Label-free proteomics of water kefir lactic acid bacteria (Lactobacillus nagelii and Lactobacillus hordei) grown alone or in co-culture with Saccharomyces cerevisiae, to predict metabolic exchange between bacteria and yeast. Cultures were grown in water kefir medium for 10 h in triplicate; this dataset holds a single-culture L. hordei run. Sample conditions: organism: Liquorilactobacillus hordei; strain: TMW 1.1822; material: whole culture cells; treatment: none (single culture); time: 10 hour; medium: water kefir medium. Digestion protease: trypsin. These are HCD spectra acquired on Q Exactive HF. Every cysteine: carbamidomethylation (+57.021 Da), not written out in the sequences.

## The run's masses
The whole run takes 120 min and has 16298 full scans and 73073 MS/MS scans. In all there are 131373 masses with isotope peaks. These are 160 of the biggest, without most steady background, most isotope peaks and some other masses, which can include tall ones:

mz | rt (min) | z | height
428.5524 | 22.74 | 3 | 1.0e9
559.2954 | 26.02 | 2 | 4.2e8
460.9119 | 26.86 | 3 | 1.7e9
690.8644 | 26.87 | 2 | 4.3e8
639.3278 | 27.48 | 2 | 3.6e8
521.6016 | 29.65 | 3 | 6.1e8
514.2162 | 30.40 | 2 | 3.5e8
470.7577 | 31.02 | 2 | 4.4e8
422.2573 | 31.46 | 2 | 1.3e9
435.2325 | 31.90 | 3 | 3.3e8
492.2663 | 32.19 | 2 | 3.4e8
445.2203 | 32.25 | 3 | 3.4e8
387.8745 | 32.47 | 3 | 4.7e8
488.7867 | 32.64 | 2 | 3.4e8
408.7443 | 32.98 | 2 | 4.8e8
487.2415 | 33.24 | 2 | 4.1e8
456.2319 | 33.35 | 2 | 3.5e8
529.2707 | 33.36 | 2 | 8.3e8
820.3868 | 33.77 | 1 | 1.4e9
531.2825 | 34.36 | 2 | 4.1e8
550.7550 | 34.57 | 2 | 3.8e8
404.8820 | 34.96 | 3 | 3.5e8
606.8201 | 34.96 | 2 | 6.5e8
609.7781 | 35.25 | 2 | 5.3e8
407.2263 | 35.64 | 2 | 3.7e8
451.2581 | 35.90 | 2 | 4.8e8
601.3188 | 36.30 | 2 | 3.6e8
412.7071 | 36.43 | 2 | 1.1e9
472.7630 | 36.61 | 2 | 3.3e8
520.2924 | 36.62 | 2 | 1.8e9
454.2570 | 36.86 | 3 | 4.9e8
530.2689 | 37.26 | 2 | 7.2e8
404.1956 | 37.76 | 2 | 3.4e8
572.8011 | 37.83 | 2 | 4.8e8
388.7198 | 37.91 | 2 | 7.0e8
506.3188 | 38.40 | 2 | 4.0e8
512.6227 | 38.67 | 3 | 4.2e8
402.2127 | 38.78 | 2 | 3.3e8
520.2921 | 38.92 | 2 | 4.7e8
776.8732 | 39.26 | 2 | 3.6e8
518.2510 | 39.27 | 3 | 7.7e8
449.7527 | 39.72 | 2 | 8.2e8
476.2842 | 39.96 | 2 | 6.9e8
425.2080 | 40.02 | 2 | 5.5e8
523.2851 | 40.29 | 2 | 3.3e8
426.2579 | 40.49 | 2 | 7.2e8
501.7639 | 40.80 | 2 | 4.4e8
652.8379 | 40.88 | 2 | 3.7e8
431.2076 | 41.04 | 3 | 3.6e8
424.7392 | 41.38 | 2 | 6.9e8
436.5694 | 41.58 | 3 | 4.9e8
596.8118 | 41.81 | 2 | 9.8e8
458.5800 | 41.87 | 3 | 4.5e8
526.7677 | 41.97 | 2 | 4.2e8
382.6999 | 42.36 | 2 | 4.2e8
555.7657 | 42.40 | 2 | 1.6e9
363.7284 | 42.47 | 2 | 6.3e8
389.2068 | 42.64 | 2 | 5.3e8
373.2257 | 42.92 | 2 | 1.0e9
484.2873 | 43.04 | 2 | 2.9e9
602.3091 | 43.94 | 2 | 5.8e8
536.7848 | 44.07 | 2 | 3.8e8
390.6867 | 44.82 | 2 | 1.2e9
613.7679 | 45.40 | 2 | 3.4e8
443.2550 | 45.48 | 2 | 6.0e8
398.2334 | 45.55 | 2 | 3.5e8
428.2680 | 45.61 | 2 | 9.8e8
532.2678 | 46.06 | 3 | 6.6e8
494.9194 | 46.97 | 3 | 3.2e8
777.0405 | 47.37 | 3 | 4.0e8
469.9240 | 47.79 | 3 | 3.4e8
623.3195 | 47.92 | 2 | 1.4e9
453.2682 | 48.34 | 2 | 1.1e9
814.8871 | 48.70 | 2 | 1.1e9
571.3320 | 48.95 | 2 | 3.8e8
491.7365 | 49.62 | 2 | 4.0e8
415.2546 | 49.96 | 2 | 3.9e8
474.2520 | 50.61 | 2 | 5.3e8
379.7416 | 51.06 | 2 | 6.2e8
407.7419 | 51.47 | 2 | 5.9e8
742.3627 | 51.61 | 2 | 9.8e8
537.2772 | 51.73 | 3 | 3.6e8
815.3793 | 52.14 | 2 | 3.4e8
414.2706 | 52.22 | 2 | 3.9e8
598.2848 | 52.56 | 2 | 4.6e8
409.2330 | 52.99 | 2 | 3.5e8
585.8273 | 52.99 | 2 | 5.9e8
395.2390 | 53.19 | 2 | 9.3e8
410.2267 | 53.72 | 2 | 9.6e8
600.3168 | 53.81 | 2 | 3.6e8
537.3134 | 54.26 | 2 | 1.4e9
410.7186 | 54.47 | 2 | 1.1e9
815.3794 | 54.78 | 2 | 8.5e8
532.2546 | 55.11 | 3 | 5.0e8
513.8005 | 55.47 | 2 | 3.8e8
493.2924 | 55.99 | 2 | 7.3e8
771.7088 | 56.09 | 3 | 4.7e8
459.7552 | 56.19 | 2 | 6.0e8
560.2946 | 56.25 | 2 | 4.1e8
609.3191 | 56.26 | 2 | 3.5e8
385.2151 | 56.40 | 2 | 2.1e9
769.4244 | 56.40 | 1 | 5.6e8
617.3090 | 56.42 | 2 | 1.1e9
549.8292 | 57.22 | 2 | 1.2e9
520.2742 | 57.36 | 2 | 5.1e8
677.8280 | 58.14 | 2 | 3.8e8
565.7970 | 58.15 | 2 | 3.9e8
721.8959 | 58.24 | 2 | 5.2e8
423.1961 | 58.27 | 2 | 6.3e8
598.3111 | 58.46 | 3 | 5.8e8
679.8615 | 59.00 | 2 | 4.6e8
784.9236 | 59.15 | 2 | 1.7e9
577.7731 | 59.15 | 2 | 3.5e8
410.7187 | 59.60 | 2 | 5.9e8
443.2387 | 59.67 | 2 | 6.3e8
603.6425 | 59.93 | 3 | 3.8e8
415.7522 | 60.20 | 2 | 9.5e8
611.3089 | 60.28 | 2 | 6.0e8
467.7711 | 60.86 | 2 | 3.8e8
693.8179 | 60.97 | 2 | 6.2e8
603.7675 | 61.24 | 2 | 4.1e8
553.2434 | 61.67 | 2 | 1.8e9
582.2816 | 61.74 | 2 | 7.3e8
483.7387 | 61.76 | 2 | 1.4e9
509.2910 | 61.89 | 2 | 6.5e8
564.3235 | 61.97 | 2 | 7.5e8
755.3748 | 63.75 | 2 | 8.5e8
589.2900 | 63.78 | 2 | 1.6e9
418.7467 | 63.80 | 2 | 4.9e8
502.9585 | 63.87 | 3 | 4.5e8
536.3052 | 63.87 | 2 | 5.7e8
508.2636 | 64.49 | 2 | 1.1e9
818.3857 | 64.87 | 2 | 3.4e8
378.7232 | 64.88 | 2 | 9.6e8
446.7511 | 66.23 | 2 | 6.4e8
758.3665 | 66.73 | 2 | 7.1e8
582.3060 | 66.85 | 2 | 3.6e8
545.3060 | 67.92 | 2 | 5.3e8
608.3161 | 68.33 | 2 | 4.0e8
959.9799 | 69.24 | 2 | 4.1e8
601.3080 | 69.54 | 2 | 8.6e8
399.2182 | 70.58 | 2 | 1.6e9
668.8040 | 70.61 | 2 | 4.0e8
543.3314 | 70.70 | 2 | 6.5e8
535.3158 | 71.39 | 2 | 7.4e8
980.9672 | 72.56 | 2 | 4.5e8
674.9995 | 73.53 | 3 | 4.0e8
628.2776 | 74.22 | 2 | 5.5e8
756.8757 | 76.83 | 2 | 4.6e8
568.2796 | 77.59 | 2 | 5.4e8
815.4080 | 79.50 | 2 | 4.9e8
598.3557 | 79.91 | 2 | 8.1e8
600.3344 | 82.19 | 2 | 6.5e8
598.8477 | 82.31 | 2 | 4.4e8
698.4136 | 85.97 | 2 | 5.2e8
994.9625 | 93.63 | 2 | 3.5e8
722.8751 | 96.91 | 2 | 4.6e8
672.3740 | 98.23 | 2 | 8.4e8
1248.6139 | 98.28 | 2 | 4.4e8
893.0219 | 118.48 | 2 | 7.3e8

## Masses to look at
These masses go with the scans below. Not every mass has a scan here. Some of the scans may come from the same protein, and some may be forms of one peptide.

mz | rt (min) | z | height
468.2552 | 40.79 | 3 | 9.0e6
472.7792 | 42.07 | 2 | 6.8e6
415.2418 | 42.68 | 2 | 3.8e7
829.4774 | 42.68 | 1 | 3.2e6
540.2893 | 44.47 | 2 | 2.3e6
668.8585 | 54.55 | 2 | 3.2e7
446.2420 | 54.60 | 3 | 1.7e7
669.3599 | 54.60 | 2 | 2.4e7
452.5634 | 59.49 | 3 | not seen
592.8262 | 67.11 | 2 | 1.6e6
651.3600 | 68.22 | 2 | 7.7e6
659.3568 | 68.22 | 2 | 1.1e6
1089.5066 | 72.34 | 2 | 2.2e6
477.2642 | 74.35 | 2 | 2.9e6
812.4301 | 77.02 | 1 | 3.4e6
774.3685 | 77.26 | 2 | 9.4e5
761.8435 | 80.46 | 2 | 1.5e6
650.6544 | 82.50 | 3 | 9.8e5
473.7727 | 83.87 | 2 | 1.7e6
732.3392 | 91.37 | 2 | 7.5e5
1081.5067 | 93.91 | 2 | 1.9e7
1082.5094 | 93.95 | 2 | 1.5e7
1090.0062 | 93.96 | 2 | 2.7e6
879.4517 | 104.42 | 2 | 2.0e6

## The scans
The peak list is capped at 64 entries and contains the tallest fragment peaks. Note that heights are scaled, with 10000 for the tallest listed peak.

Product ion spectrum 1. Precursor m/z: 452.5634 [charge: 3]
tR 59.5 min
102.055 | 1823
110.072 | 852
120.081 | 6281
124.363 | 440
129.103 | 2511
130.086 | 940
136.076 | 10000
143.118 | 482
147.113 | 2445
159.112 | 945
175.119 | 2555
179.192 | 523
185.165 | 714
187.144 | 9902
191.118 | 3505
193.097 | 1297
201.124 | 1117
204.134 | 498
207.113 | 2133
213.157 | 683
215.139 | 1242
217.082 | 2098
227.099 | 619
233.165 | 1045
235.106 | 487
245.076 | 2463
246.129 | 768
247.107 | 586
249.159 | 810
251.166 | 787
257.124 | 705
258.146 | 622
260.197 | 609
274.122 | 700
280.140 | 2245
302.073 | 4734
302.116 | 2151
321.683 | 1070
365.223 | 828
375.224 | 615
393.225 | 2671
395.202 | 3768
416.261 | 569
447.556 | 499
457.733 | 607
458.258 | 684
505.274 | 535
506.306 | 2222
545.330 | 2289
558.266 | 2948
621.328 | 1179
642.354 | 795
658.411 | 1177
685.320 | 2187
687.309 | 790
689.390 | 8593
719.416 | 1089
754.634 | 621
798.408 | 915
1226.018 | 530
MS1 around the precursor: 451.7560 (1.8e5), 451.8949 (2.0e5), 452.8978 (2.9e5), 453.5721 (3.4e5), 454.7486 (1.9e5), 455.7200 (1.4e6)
Annotation:
* 175.119 = y1
* 395.202 = y3
* 558.266 = y4
* 687.309 = y5
* 280.140 = b3
* 393.225 = b4
* 506.306 = b5
* 798.408 = b7
* 102.055 = immonium E
* 110.072 = immonium H
* 136.076 = immonium Y
Candidate: AAHLIYEYGYR [very strong, 99%]
From: Phosphatidylglycerol lysyltransferase (mprF, A0A3Q8CY61, Liquorilactobacillus hordei)

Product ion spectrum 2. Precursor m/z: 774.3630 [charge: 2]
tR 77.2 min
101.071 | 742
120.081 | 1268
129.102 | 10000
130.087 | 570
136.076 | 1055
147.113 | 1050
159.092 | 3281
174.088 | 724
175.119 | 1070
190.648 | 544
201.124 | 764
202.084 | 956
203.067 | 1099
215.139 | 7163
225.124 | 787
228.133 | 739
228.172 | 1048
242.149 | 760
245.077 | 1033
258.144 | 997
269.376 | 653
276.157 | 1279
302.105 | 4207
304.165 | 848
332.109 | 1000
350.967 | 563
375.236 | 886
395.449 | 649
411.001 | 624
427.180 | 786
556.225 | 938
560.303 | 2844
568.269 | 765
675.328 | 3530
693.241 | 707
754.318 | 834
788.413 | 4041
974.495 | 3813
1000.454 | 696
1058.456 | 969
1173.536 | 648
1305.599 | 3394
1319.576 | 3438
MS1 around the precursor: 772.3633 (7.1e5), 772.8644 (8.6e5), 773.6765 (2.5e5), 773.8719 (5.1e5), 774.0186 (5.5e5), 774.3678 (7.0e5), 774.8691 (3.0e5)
Annotation:
* 147.113 = y1
* 276.157 = y2
* 560.303 = y5
* 675.328 = y6
* 788.413 = y7
* 974.495 = y8
* 1305.599 = y11
* 129.102 = y1-H2O
* 130.087 = y1-NH3
* 258.144 = y2-H2O
* 225.124 = b2-H2O
* 427.180 = b4-H2O
* 556.225 = b5-H2O
* 215.139 = a2
* 201.124 = IS internal
* 203.067 = SD internal
* 228.133 = QV internal
* 245.077 = DE internal
* 332.109 = SDE internal
* 101.071 = immonium Q
* 159.092 = immonium W
Candidate: EISDEWLDGQVEK [very strong, 99%]
From: Phosphatidylglycerol lysyltransferase (mprF, A0A3Q8CY61, Liquorilactobacillus hordei)

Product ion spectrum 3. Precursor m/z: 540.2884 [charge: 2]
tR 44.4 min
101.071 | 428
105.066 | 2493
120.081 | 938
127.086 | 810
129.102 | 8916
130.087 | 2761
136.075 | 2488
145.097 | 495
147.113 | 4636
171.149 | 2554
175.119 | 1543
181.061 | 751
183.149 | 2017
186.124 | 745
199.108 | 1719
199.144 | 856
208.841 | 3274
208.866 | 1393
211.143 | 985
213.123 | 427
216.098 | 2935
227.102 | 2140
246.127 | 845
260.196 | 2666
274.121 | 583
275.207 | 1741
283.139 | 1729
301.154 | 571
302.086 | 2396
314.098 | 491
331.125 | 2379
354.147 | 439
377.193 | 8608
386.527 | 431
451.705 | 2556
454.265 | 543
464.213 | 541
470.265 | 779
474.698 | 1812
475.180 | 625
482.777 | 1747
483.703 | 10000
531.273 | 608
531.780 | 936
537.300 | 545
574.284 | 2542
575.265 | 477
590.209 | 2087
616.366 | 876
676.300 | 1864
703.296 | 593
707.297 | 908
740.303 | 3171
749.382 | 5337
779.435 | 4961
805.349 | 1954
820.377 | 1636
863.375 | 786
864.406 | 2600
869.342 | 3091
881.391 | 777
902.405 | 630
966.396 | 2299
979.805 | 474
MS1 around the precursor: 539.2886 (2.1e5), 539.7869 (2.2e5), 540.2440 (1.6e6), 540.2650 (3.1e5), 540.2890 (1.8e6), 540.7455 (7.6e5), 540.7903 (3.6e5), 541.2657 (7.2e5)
Annotation:
* 147.113 = y1
* 260.196 = y2
* 616.366 = y5
* 707.297 = b5
* 354.147 = b5 2+
* 820.377 = b6
* 129.102 = y1-H2O
* 130.087 = y1-NH3
* 120.081 = immonium F
Candidate: CRFNELLK [moderate, 70%]
From: Prolyl 3,4-dihydroxylase TPA1 (TPA1, P40032, Saccharomyces cerevisiae), if the peptide is right

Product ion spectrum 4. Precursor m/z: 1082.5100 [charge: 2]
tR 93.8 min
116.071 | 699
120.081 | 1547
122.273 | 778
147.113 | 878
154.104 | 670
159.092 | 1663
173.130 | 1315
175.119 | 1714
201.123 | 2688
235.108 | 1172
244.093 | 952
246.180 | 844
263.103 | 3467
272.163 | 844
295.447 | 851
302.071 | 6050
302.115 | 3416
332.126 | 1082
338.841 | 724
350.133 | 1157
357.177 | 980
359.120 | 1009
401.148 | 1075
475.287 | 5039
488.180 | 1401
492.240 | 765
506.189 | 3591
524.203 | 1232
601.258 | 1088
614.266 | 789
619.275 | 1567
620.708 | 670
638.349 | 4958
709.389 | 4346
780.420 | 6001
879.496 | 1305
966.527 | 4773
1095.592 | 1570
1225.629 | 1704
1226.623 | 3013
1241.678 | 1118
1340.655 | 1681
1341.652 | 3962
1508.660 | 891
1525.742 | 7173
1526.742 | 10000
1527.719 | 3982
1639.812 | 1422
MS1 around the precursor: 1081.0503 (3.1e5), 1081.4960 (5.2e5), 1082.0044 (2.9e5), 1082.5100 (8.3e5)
Annotation:
* 147.113 = y1
* 246.180 = y2
* 475.287 = y5
* 638.349 = y6
* 709.389 = y7
* 780.420 = y8
* 879.496 = y9
* 966.527 = y10
* 1225.629 = y12
* 1340.655 = y13
* 1525.742 = y15
* 263.103 = b2
* 350.133 = b3
* 524.203 = b5
* 332.126 = b3-H2O
* 506.189 = b5-H2O
* 619.275 = b6-H2O
* 235.108 = a2
* 173.130 = SI-CO internal
* 201.123 = SI internal
* 244.093 = QD internal
* 272.163 = TAV internal
* 120.081 = immonium F
* 1226.623 = y12 13C
* 1341.652 = y13 13C
* 1526.742 = y15 13C
Candidate: FDSSSIGQDMQSVAAYGTAVK as its M+2 isotope [very strong, 98%]
From: UPF0145 protein BSQ49_10465 (BSQ49_10465, A0A3Q8CD68, Liquorilactobacillus hordei)

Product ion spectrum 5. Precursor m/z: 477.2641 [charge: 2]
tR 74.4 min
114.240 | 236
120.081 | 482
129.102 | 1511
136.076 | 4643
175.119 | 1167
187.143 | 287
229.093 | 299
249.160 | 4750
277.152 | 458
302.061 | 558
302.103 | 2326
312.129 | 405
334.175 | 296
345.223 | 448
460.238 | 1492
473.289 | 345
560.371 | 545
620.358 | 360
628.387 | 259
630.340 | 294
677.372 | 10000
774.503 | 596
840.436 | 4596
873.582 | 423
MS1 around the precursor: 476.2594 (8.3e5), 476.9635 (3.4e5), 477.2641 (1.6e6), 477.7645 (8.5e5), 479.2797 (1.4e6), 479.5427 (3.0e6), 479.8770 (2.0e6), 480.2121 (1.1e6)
Annotation:
* 175.119 = y1
* 345.223 = y3
* 473.289 = y4
* 620.358 = y5
* 677.372 = y6
* 840.436 = y7
* 277.152 = b2
* 334.175 = b3
* 249.160 = a2
* 120.081 = immonium F
* 136.076 = immonium Y
Candidate: IYGFQGLR [very strong, 99%]
From: Phosphatidylglycerol lysyltransferase (mprF, A0A3Q8CY61, Liquorilactobacillus hordei)

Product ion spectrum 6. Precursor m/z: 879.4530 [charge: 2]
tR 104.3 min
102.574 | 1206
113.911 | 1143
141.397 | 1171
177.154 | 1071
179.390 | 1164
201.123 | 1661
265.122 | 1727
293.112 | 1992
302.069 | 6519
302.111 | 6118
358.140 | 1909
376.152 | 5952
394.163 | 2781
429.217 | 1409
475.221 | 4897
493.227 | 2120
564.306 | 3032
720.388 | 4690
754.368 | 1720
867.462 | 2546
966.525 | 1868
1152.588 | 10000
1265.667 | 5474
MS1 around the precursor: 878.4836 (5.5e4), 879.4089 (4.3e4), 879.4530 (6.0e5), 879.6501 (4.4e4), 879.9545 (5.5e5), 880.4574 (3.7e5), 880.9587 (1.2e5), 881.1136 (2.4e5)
Annotation:
* 564.306 = y5
* 720.388 = y7
* 867.462 = y8
* 966.525 = y9
* 1152.588 = y11
* 1265.667 = y12
* 293.112 = b2
* 394.163 = b3
* 493.227 = b4
* 376.152 = b3-H2O
* 475.221 = b4-H2O
* 265.122 = a2
* 201.123 = TV internal
Candidate: EYTVLGEVFGVTTQSK [very strong, 99%]
From: UPF0145 protein BSQ49_10465 (BSQ49_10465, A0A3Q8CD68, Liquorilactobacillus hordei)

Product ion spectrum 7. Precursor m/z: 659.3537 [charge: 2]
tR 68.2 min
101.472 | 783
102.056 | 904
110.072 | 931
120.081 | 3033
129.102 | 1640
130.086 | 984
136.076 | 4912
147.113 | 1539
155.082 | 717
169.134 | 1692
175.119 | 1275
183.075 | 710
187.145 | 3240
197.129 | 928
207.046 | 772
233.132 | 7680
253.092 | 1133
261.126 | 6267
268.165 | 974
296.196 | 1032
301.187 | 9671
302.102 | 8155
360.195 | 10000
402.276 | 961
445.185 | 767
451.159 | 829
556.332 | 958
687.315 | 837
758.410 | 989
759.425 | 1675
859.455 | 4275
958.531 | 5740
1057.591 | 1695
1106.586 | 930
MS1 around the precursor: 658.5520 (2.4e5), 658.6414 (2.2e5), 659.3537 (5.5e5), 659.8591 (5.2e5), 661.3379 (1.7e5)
Annotation:
* 147.113 = y1
* 301.187 = y3
* 758.410 = y7
* 859.455 = y8
* 958.531 = y9
* 1057.591 = y10
* 261.126 = b2
* 360.195 = b3
* 129.102 = y1-H2O
* 130.086 = y1-NH3
* 197.129 = b2-CH4SO
* 296.196 = b3-CH4SO
* 233.132 = a2
* 155.082 = PG internal
* 268.165 = IPG internal
* 102.056 = immonium E
Candidate: M(ox)LVVTTENIPGK [strong, 90%]
From: UPF0145 protein BSQ49_10465 (BSQ49_10465, A0A3Q8CD68, Liquorilactobacillus hordei)

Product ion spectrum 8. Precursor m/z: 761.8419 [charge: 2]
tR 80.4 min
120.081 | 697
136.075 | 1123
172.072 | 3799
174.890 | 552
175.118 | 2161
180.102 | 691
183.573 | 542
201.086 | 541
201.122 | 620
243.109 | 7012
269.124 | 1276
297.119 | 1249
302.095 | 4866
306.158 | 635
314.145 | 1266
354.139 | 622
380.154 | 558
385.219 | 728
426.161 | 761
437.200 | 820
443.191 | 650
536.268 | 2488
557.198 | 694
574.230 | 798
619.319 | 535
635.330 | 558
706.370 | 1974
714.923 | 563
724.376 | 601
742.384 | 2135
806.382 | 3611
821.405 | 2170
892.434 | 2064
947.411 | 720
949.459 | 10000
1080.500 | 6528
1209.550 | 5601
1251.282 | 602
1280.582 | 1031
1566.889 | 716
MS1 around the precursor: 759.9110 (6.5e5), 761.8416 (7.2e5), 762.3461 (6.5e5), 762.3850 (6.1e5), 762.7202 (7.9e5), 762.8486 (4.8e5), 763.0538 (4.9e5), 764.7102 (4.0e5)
Annotation:
* 175.118 = y1
* 306.158 = y2
* 437.200 = y3
* 536.268 = y4
* 635.330 = y5
* 706.370 = y6
* 821.405 = y7
* 892.434 = y8
* 949.459 = y9
* 1080.500 = y10
* 1209.550 = y11
* 1280.582 = y12
* 172.072 = b2
* 243.109 = b3
* 314.145 = b4
* 443.191 = b5
* 574.230 = b6
* 297.119 = b4-NH3
* 426.161 = b5-NH3
* 557.198 = b6-NH3
* 201.086 = AE internal
Candidate: GNAAEMGADAVVMMR [very strong, 99%]
From: UPF0145 protein BSQ49_10465 (BSQ49_10465, A0A3Q8CD68, Liquorilactobacillus hordei)

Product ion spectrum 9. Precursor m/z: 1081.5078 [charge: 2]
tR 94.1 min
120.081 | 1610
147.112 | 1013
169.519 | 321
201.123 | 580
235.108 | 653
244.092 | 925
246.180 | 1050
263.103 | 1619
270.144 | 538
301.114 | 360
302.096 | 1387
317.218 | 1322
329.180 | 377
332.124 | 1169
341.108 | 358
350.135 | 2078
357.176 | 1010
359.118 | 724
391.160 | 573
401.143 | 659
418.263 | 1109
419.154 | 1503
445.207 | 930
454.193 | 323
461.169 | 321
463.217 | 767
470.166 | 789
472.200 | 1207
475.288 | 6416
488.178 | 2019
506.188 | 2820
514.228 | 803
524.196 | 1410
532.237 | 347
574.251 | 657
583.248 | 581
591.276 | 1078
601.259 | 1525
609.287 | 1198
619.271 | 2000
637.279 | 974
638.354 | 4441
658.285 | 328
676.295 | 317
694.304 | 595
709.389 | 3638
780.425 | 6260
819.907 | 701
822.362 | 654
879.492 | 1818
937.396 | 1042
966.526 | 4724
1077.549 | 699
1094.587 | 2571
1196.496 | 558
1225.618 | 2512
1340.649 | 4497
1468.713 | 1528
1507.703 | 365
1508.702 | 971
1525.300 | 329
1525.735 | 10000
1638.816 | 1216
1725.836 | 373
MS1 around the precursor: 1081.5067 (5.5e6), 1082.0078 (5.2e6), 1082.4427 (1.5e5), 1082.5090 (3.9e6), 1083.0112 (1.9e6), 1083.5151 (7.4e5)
Annotation:
* 147.112 = y1
* 246.180 = y2
* 317.218 = y3
* 418.263 = y4
* 475.288 = y5
* 638.354 = y6
* 709.389 = y7
* 780.425 = y8
* 879.492 = y9
* 966.526 = y10
* 1094.587 = y11
* 1225.618 = y12
* 1340.649 = y13
* 1468.713 = y14
* 1525.735 = y15
* 1638.816 = y16
* 819.907 = y16 2+
* 1725.836 = y17
* 263.103 = b2
* 350.135 = b3
* 524.196 = b5
* 637.279 = b6
* 694.304 = b7
* 822.362 = b8
* 937.396 = b9
* 1196.496 = b11
* 1077.549 = y11-NH3
* 1507.703 = y15-H2O
* 1508.702 = y15-NH3
* 332.124 = b3-H2O
* 419.154 = b4-H2O
* 506.188 = b5-H2O
* 619.271 = b6-H2O
* 676.295 = b7-H2O
* 235.108 = a2
* 609.287 = a6
* 201.123 = SI internal
* 244.092 = QD internal
* 301.114 = GQD internal
* 329.180 = SVAA internal
* 120.081 = immonium F
Candidate: FDSSSIGQDMQSVAAYGTAVK [very strong, 99%]
From: UPF0145 protein BSQ49_10465 (BSQ49_10465, A0A3Q8CD68, Liquorilactobacillus hordei)

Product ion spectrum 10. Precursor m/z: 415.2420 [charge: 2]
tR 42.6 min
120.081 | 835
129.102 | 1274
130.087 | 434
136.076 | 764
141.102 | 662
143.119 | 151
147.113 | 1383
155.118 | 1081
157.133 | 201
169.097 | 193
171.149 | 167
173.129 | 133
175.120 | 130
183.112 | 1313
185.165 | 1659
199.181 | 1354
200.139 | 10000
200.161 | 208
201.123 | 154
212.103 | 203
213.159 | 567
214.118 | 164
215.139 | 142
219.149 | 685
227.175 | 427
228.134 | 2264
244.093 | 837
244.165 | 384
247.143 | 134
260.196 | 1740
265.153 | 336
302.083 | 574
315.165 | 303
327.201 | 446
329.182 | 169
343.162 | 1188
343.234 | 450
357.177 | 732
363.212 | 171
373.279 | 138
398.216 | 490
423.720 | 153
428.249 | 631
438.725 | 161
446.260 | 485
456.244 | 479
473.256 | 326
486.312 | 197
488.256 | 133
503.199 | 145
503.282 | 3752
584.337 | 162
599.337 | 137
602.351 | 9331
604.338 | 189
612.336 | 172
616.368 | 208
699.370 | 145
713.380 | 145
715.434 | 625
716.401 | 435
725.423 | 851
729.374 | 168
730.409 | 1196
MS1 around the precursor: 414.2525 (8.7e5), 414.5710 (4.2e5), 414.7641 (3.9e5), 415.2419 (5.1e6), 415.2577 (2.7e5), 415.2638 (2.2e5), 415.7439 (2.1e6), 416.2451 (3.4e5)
Annotation:
* 147.113 = y1
* 260.196 = y2
* 446.260 = y4
* 503.282 = y5
* 602.351 = y6
* 715.434 = y7
* 228.134 = b2
* 327.201 = b3
* 129.102 = y1-H2O
* 130.087 = y1-NH3
* 428.249 = y4-H2O
* 584.337 = y6-H2O
* 200.139 = a2
* 185.165 = IV-CO internal
* 213.159 = IV internal
* 214.118 = VGG internal
* 244.093 = GGE internal
* 343.162 = VGGE internal
* 357.177 = GGEI internal
Candidate: NIVGGEIK [very strong, 99%]
From: UPF0145 protein BSQ49_10465 (BSQ49_10465, A0A3Q8CD68, Liquorilactobacillus hordei)

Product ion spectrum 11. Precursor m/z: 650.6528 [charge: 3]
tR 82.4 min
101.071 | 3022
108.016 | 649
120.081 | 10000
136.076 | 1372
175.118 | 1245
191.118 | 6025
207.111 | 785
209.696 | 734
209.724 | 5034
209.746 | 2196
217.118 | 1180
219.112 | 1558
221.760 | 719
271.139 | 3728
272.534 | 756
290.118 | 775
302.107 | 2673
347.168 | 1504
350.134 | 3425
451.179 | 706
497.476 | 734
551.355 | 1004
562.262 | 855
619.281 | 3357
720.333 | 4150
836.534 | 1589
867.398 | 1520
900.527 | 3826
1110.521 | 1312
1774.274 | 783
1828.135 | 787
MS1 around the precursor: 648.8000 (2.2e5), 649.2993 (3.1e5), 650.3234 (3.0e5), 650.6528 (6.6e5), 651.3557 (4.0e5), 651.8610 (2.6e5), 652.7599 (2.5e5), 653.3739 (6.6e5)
Annotation: none
Candidate: unidentified

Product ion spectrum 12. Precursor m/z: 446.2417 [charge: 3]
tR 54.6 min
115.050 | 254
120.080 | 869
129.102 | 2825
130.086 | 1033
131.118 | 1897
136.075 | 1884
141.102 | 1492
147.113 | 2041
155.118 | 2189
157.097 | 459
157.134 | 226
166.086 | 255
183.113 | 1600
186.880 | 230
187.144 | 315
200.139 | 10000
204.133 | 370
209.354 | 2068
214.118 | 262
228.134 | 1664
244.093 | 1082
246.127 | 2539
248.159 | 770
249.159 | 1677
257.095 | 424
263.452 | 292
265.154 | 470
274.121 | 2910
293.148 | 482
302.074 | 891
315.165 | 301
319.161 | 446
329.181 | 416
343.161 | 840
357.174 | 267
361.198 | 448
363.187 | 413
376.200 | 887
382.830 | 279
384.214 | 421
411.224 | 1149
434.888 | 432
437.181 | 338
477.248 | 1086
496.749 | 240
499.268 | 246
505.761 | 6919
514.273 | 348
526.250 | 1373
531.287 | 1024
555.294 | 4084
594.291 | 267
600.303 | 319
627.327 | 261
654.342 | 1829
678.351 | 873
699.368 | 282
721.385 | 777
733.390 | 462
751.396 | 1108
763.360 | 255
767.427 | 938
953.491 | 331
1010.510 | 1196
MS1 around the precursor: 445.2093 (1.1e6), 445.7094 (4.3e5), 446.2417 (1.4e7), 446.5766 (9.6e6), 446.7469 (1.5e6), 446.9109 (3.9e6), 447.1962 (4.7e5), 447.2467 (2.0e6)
Against scan 10, this peptide measures about 507.23 Da heavier. The peaks in common include that scan's b2 and y1. Shifted by that mass: scan 10's y2 to 767.427 (y6 here), y4 to 953.491 (y8 here), y5 to 1010.510 (y9 here).
Annotation:
* 147.113 = y1
* 248.159 = y2
* 411.224 = y3
* 526.250 = y4
* 654.342 = y5
* 767.427 = y6
* 384.214 = y6 2+
* 953.491 = y8
* 477.248 = y8 2+
* 1010.510 = y9
* 505.761 = y9 2+
* 555.294 = y10 2+
* 228.134 = b2
* 129.102 = y1-H2O
* 130.086 = y1-NH3
* 319.161 = y5-NH3 2+
* 496.749 = y9-H2O 2+
* 200.139 = a2
* 115.050 = GG internal
* 157.097 = VG internal
* 214.118 = VGG internal
* 244.093 = GGE internal
* 343.161 = VGGE internal
* 357.174 = GGEI internal
* 136.075 = immonium Y
Candidate: NIVGGEIKDYTK [very strong, 99%]
From: UPF0145 protein BSQ49_10465 (BSQ49_10465, A0A3Q8CD68, Liquorilactobacillus hordei)

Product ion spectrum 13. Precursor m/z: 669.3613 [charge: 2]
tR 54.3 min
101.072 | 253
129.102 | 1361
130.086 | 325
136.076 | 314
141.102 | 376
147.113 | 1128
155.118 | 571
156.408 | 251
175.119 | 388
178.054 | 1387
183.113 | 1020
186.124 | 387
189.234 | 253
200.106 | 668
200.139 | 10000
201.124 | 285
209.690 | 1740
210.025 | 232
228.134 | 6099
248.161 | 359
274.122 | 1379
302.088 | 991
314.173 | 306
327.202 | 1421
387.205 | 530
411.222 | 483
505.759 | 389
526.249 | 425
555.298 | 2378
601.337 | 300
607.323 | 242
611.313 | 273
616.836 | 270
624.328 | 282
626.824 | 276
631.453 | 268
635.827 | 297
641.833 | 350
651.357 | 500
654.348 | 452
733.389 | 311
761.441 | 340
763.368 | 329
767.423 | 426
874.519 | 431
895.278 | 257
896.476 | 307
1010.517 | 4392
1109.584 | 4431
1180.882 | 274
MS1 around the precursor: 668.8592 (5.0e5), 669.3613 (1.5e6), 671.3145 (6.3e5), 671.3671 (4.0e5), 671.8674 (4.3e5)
Annotation:
* 147.113 = y1
* 248.161 = y2
* 411.222 = y3
* 526.249 = y4
* 654.348 = y5
* 767.423 = y6
* 896.476 = y7
* 1010.517 = y9
* 505.759 = y9 2+
* 1109.584 = y10
* 555.298 = y10 2+
* 228.134 = b2
* 327.202 = b3
* 129.102 = y1-H2O
* 130.086 = y1-NH3
* 200.139 = a2
* 136.076 = immonium Y
Candidate: NIVGGEIKDYTK as its M+1 isotope [very strong, 99%]
From: UPF0145 protein BSQ49_10465 (BSQ49_10465, A0A3Q8CD68, Liquorilactobacillus hordei)

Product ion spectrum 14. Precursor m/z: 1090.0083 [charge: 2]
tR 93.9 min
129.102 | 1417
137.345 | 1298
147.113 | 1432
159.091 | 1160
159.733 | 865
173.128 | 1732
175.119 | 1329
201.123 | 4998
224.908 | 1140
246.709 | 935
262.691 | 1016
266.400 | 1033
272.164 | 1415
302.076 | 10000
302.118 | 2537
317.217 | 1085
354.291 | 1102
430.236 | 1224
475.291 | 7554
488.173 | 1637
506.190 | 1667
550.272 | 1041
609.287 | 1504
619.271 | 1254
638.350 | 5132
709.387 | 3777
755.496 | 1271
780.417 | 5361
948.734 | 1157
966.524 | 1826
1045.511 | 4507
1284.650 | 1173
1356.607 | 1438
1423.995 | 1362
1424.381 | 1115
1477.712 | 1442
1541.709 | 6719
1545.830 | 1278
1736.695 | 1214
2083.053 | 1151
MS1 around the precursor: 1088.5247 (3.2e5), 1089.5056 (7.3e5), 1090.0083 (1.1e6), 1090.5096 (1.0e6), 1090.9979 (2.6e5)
Annotation:
* 147.113 = y1
* 317.217 = y3
* 475.291 = y5
* 638.350 = y6
* 709.387 = y7
* 780.417 = y8
* 966.524 = y10
* 1541.709 = y15
* 129.102 = y1-H2O
* 506.190 = b5-H2O
* 619.271 = b6-H2O
Candidate: FDSSSIGQDM(ox)QSVAAYGTAVK as its M+1 isotope [strong, 90%]
From: UPF0145 protein BSQ49_10465 (BSQ49_10465, A0A3Q8CD68, Liquorilactobacillus hordei)

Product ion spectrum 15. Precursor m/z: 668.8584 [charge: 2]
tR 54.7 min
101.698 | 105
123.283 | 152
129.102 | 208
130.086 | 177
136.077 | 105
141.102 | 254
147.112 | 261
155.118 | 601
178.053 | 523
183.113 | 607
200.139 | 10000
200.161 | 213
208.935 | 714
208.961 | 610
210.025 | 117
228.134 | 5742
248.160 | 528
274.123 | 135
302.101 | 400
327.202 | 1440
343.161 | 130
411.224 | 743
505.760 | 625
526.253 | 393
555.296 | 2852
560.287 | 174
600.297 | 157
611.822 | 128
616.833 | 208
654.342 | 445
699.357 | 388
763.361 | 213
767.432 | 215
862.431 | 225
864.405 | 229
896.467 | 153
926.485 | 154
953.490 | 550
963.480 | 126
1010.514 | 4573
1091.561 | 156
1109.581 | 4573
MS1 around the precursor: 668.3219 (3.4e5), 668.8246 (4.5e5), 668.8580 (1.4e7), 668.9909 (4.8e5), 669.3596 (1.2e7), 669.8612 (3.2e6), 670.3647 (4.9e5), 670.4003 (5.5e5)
The same neutral mass as scan 12, in a different charge state and at about the same time. The peaks in common include that scan's y3, y4, y5, y6, y8, y9, y9 2+ and y10 2+.
Annotation:
* 147.112 = y1
* 248.160 = y2
* 411.224 = y3
* 526.253 = y4
* 654.342 = y5
* 767.432 = y6
* 896.467 = y7
* 953.490 = y8
* 1010.514 = y9
* 505.760 = y9 2+
* 1109.581 = y10
* 555.296 = y10 2+
* 228.134 = b2
* 327.202 = b3
* 926.485 = b9
* 129.102 = y1-H2O
* 130.086 = y1-NH3
* 1091.561 = y10-H2O
* 200.139 = a2
* 343.161 = VGGE internal
* 136.077 = immonium Y
Candidate: NIVGGEIKDYTK [very strong, 99%]
From: UPF0145 protein BSQ49_10465 (BSQ49_10465, A0A3Q8CD68, Liquorilactobacillus hordei)

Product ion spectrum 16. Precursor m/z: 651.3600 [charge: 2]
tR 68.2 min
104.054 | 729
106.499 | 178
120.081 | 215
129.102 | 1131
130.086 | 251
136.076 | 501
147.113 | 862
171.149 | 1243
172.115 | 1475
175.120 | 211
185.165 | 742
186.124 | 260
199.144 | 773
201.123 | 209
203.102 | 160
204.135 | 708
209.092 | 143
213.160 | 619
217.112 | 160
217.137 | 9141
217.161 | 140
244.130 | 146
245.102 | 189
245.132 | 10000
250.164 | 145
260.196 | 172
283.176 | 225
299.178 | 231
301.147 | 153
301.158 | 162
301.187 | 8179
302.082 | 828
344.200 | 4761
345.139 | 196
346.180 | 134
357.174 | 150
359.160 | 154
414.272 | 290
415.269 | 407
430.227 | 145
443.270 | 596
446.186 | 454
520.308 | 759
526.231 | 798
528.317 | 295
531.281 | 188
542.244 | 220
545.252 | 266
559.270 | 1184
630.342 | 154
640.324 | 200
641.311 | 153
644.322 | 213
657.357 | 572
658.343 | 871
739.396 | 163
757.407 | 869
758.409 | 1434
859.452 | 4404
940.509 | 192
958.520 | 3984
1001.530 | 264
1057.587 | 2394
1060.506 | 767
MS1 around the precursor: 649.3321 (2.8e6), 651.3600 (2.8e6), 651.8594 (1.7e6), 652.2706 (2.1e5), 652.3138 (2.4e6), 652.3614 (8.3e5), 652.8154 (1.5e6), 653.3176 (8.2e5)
Against scan 7, this peptide measures about 15.99 Da lighter. Recurring here: that scan's y1, y3, y7, y8, y9 and y10. Moved by the same mass: that scan's b2 to 245.132, b3 to 344.200.
Annotation:
* 147.113 = y1
* 204.135 = y2
* 301.187 = y3
* 414.272 = y4
* 528.317 = y5
* 657.357 = y6
* 758.409 = y7
* 859.452 = y8
* 430.227 = y8 2+
* 958.520 = y9
* 1057.587 = y10
* 245.132 = b2
* 344.200 = b3
* 443.270 = b4
* 1001.530 = b9
* 129.102 = y1-H2O
* 130.086 = y1-NH3
* 186.124 = y2-H2O
* 283.176 = y3-H2O
* 640.324 = y6-NH3
* 940.509 = y9-H2O
* 217.137 = a2
* 171.149 = VV-CO internal
* 185.165 = LV-CO internal
* 199.144 = VV internal
* 201.123 = VT internal
* 203.102 = TT internal
* 213.160 = LV internal
* 345.139 = TEN internal
* 357.174 = ENI internal
* 446.186 = TTEN internal
* 104.054 = immonium M
Candidate: MLVVTTENIPGK [very strong, 99%]
From: UPF0145 protein BSQ49_10465 (BSQ49_10465, A0A3Q8CD68, Liquorilactobacillus hordei)

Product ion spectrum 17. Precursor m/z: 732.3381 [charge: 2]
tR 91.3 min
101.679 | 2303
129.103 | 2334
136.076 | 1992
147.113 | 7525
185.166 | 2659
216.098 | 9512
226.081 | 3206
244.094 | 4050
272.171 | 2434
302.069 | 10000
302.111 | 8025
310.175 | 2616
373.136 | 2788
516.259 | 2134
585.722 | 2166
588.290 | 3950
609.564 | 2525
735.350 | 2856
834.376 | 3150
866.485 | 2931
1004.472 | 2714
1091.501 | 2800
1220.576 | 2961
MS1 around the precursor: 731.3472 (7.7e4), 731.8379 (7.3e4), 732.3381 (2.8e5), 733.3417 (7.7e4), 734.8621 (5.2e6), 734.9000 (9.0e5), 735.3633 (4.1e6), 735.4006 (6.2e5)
Annotation:
* 147.113 = y1
* 310.175 = y2
* 588.290 = y4
* 735.350 = y5
* 244.094 = b2
* 373.136 = b3
* 129.103 = y1-H2O
* 226.081 = b2-H2O
* 216.098 = a2
* 136.076 = immonium Y
Candidate: NEENQLFFMYK as its M+1 isotope [strong, 95%]
From: Phosphatidylglycerol lysyltransferase (mprF, A0A3Q8CY61, Liquorilactobacillus hordei)

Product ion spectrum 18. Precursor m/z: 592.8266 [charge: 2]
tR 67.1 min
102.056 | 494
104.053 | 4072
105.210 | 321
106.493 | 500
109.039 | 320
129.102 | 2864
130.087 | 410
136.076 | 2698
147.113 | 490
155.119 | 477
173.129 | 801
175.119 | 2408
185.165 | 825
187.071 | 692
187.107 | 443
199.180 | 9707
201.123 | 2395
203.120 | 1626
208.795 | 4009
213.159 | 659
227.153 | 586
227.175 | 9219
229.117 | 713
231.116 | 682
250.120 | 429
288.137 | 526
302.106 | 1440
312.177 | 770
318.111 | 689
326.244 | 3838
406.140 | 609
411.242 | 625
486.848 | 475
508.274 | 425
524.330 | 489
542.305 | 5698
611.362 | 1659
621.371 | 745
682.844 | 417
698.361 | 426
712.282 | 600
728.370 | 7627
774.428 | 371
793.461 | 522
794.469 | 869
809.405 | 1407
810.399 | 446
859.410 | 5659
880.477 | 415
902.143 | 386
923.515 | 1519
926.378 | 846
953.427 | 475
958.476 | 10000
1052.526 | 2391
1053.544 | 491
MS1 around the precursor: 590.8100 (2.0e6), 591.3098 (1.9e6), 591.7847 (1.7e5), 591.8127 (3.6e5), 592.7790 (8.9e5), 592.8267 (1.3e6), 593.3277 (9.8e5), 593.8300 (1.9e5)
Annotation:
* 175.119 = y1
* 542.305 = y5
* 728.370 = y7
* 859.410 = y8
* 958.476 = y9
* 227.175 = b2
* 326.244 = b3
* 1053.544 = y10-H2O
* 199.180 = a2
* 185.165 = IV-CO internal
* 187.071 = GE internal
* 203.120 = VM-CO internal
* 213.159 = IV internal
* 231.116 = VM internal
* 288.137 = VMG internal
* 318.111 = MGE internal
* 102.056 = immonium E
* 104.053 = immonium M
Candidate: IIVMGEPVGNR [very strong, 99%]
From: Phosphatidylglycerol lysyltransferase (mprF, A0A3Q8CY61, Liquorilactobacillus hordei)

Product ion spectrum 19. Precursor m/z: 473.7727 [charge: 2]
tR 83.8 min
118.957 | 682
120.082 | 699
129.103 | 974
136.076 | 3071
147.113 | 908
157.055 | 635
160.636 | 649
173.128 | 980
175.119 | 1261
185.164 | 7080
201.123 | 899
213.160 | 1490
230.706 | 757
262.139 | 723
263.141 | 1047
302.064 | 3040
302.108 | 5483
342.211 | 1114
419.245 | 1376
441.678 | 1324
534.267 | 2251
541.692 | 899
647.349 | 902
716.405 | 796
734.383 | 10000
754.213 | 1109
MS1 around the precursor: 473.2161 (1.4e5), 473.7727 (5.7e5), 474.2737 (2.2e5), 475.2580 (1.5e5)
Annotation:
* 175.119 = y1
* 419.245 = y3
* 534.267 = y4
* 647.349 = y5
* 734.383 = y6
* 213.160 = b2
* 185.164 = a2
* 173.128 = LS-CO internal
* 201.123 = LS internal
Candidate: VLSIDLMR [very strong, 99%]
From: Phosphatidylglycerol lysyltransferase (mprF, A0A3Q8CY61, Liquorilactobacillus hordei)

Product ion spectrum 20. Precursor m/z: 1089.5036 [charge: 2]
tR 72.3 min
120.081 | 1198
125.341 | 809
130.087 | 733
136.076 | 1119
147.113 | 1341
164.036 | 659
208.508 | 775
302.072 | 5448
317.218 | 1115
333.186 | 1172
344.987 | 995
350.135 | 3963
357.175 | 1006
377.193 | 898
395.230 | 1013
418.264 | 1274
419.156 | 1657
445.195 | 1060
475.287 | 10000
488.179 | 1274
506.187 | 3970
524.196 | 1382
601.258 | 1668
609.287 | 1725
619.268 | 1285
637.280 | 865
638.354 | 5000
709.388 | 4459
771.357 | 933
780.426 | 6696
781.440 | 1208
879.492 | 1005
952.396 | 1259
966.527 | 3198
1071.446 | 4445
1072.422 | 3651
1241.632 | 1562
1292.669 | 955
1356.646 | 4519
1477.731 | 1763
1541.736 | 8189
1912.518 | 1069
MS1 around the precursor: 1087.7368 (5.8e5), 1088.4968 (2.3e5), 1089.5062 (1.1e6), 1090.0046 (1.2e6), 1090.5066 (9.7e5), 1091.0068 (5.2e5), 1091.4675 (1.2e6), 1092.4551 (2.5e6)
Compared with scan 9, this peptide measures about 15.99 Da heavier. The peaks in common include scan 9's y3, y4, y5, y6, y7, y8, y9 and y10. Shifted by that mass: that scan's y12 to 1241.632, y13 to 1356.646, y15 to 1541.736.
Annotation:
* 147.113 = y1
* 317.218 = y3
* 418.264 = y4
* 475.287 = y5
* 638.354 = y6
* 709.388 = y7
* 780.426 = y8
* 879.492 = y9
* 966.527 = y10
* 1241.632 = y12
* 1356.646 = y13
* 1541.736 = y15
* 350.135 = b3
* 524.196 = b5
* 637.280 = b6
* 130.087 = y1-NH3
* 1477.731 = y15-CH4SO
* 419.156 = b4-H2O
* 506.187 = b5-H2O
* 619.268 = b6-H2O
* 609.287 = a6
* 120.081 = immonium F
* 136.076 = immonium Y
Candidate: FDSSSIGQDM(ox)QSVAAYGTAVK [very strong, 99%]
From: UPF0145 protein BSQ49_10465 (BSQ49_10465, A0A3Q8CD68, Liquorilactobacillus hordei)

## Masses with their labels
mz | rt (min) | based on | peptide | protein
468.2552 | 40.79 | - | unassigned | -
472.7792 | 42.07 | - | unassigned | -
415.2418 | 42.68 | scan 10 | NIVGGEIK | UPF0145 protein BSQ49_10465 (A0A3Q8CD68)
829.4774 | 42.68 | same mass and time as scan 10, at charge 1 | NIVGGEIK | UPF0145 protein BSQ49_10465 (A0A3Q8CD68)
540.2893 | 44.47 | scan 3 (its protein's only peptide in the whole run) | CRFNELLK (uncertain) | TPA1, if the peptide is right (rests on one peptide)
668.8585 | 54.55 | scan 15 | NIVGGEIKDYTK | UPF0145 protein BSQ49_10465 (A0A3Q8CD68)
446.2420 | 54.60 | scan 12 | NIVGGEIKDYTK | UPF0145 protein BSQ49_10465 (A0A3Q8CD68)
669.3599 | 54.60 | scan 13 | NIVGGEIKDYTK as its M+1 isotope | UPF0145 protein BSQ49_10465 (A0A3Q8CD68)
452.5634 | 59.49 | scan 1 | AAHLIYEYGYR | mprF
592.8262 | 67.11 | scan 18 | IIVMGEPVGNR | mprF
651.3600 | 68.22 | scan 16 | MLVVTTENIPGK | UPF0145 protein BSQ49_10465 (A0A3Q8CD68)
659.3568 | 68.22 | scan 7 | M(ox)LVVTTENIPGK | UPF0145 protein BSQ49_10465 (A0A3Q8CD68)
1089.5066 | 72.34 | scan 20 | FDSSSIGQDM(ox)QSVAAYGTAVK | UPF0145 protein BSQ49_10465 (A0A3Q8CD68)
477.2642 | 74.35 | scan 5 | IYGFQGLR | mprF
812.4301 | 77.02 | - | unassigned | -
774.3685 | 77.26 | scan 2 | EISDEWLDGQVEK | mprF
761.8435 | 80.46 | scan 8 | GNAAEMGADAVVMMR | UPF0145 protein BSQ49_10465 (A0A3Q8CD68)
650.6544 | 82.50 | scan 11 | unassigned | -
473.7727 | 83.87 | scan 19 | VLSIDLMR | mprF
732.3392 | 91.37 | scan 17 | NEENQLFFMYK as its M+1 isotope | mprF
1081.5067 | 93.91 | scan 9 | FDSSSIGQDMQSVAAYGTAVK | UPF0145 protein BSQ49_10465 (A0A3Q8CD68)
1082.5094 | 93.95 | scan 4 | FDSSSIGQDMQSVAAYGTAVK as its M+2 isotope | UPF0145 protein BSQ49_10465 (A0A3Q8CD68)
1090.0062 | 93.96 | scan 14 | FDSSSIGQDM(ox)QSVAAYGTAVK as its M+1 isotope | UPF0145 protein BSQ49_10465 (A0A3Q8CD68)
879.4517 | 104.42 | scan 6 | EYTVLGEVFGVTTQSK | UPF0145 protein BSQ49_10465 (A0A3Q8CD68)

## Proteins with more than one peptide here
- Scans 1, 2, 5, 17, 18 and 19: 6 peptides of Phosphatidylglycerol lysyltransferase (mprF, A0A3Q8CY61, Liquorilactobacillus hordei). These scans cover residues 557-567, 573-583, 679-691, 732-739 and 790-808 of its 861 residues.
- Scans 4, 6, 7, 8, 9, 10, 12, 13, 14, 15, 16 and 20: 6 peptides of UPF0145 protein BSQ49_10465 (BSQ49_10465, A0A3Q8CD68, Liquorilactobacillus hordei). These scans cover residues 4-31, 43-54 and 69-104 of its 108 residues.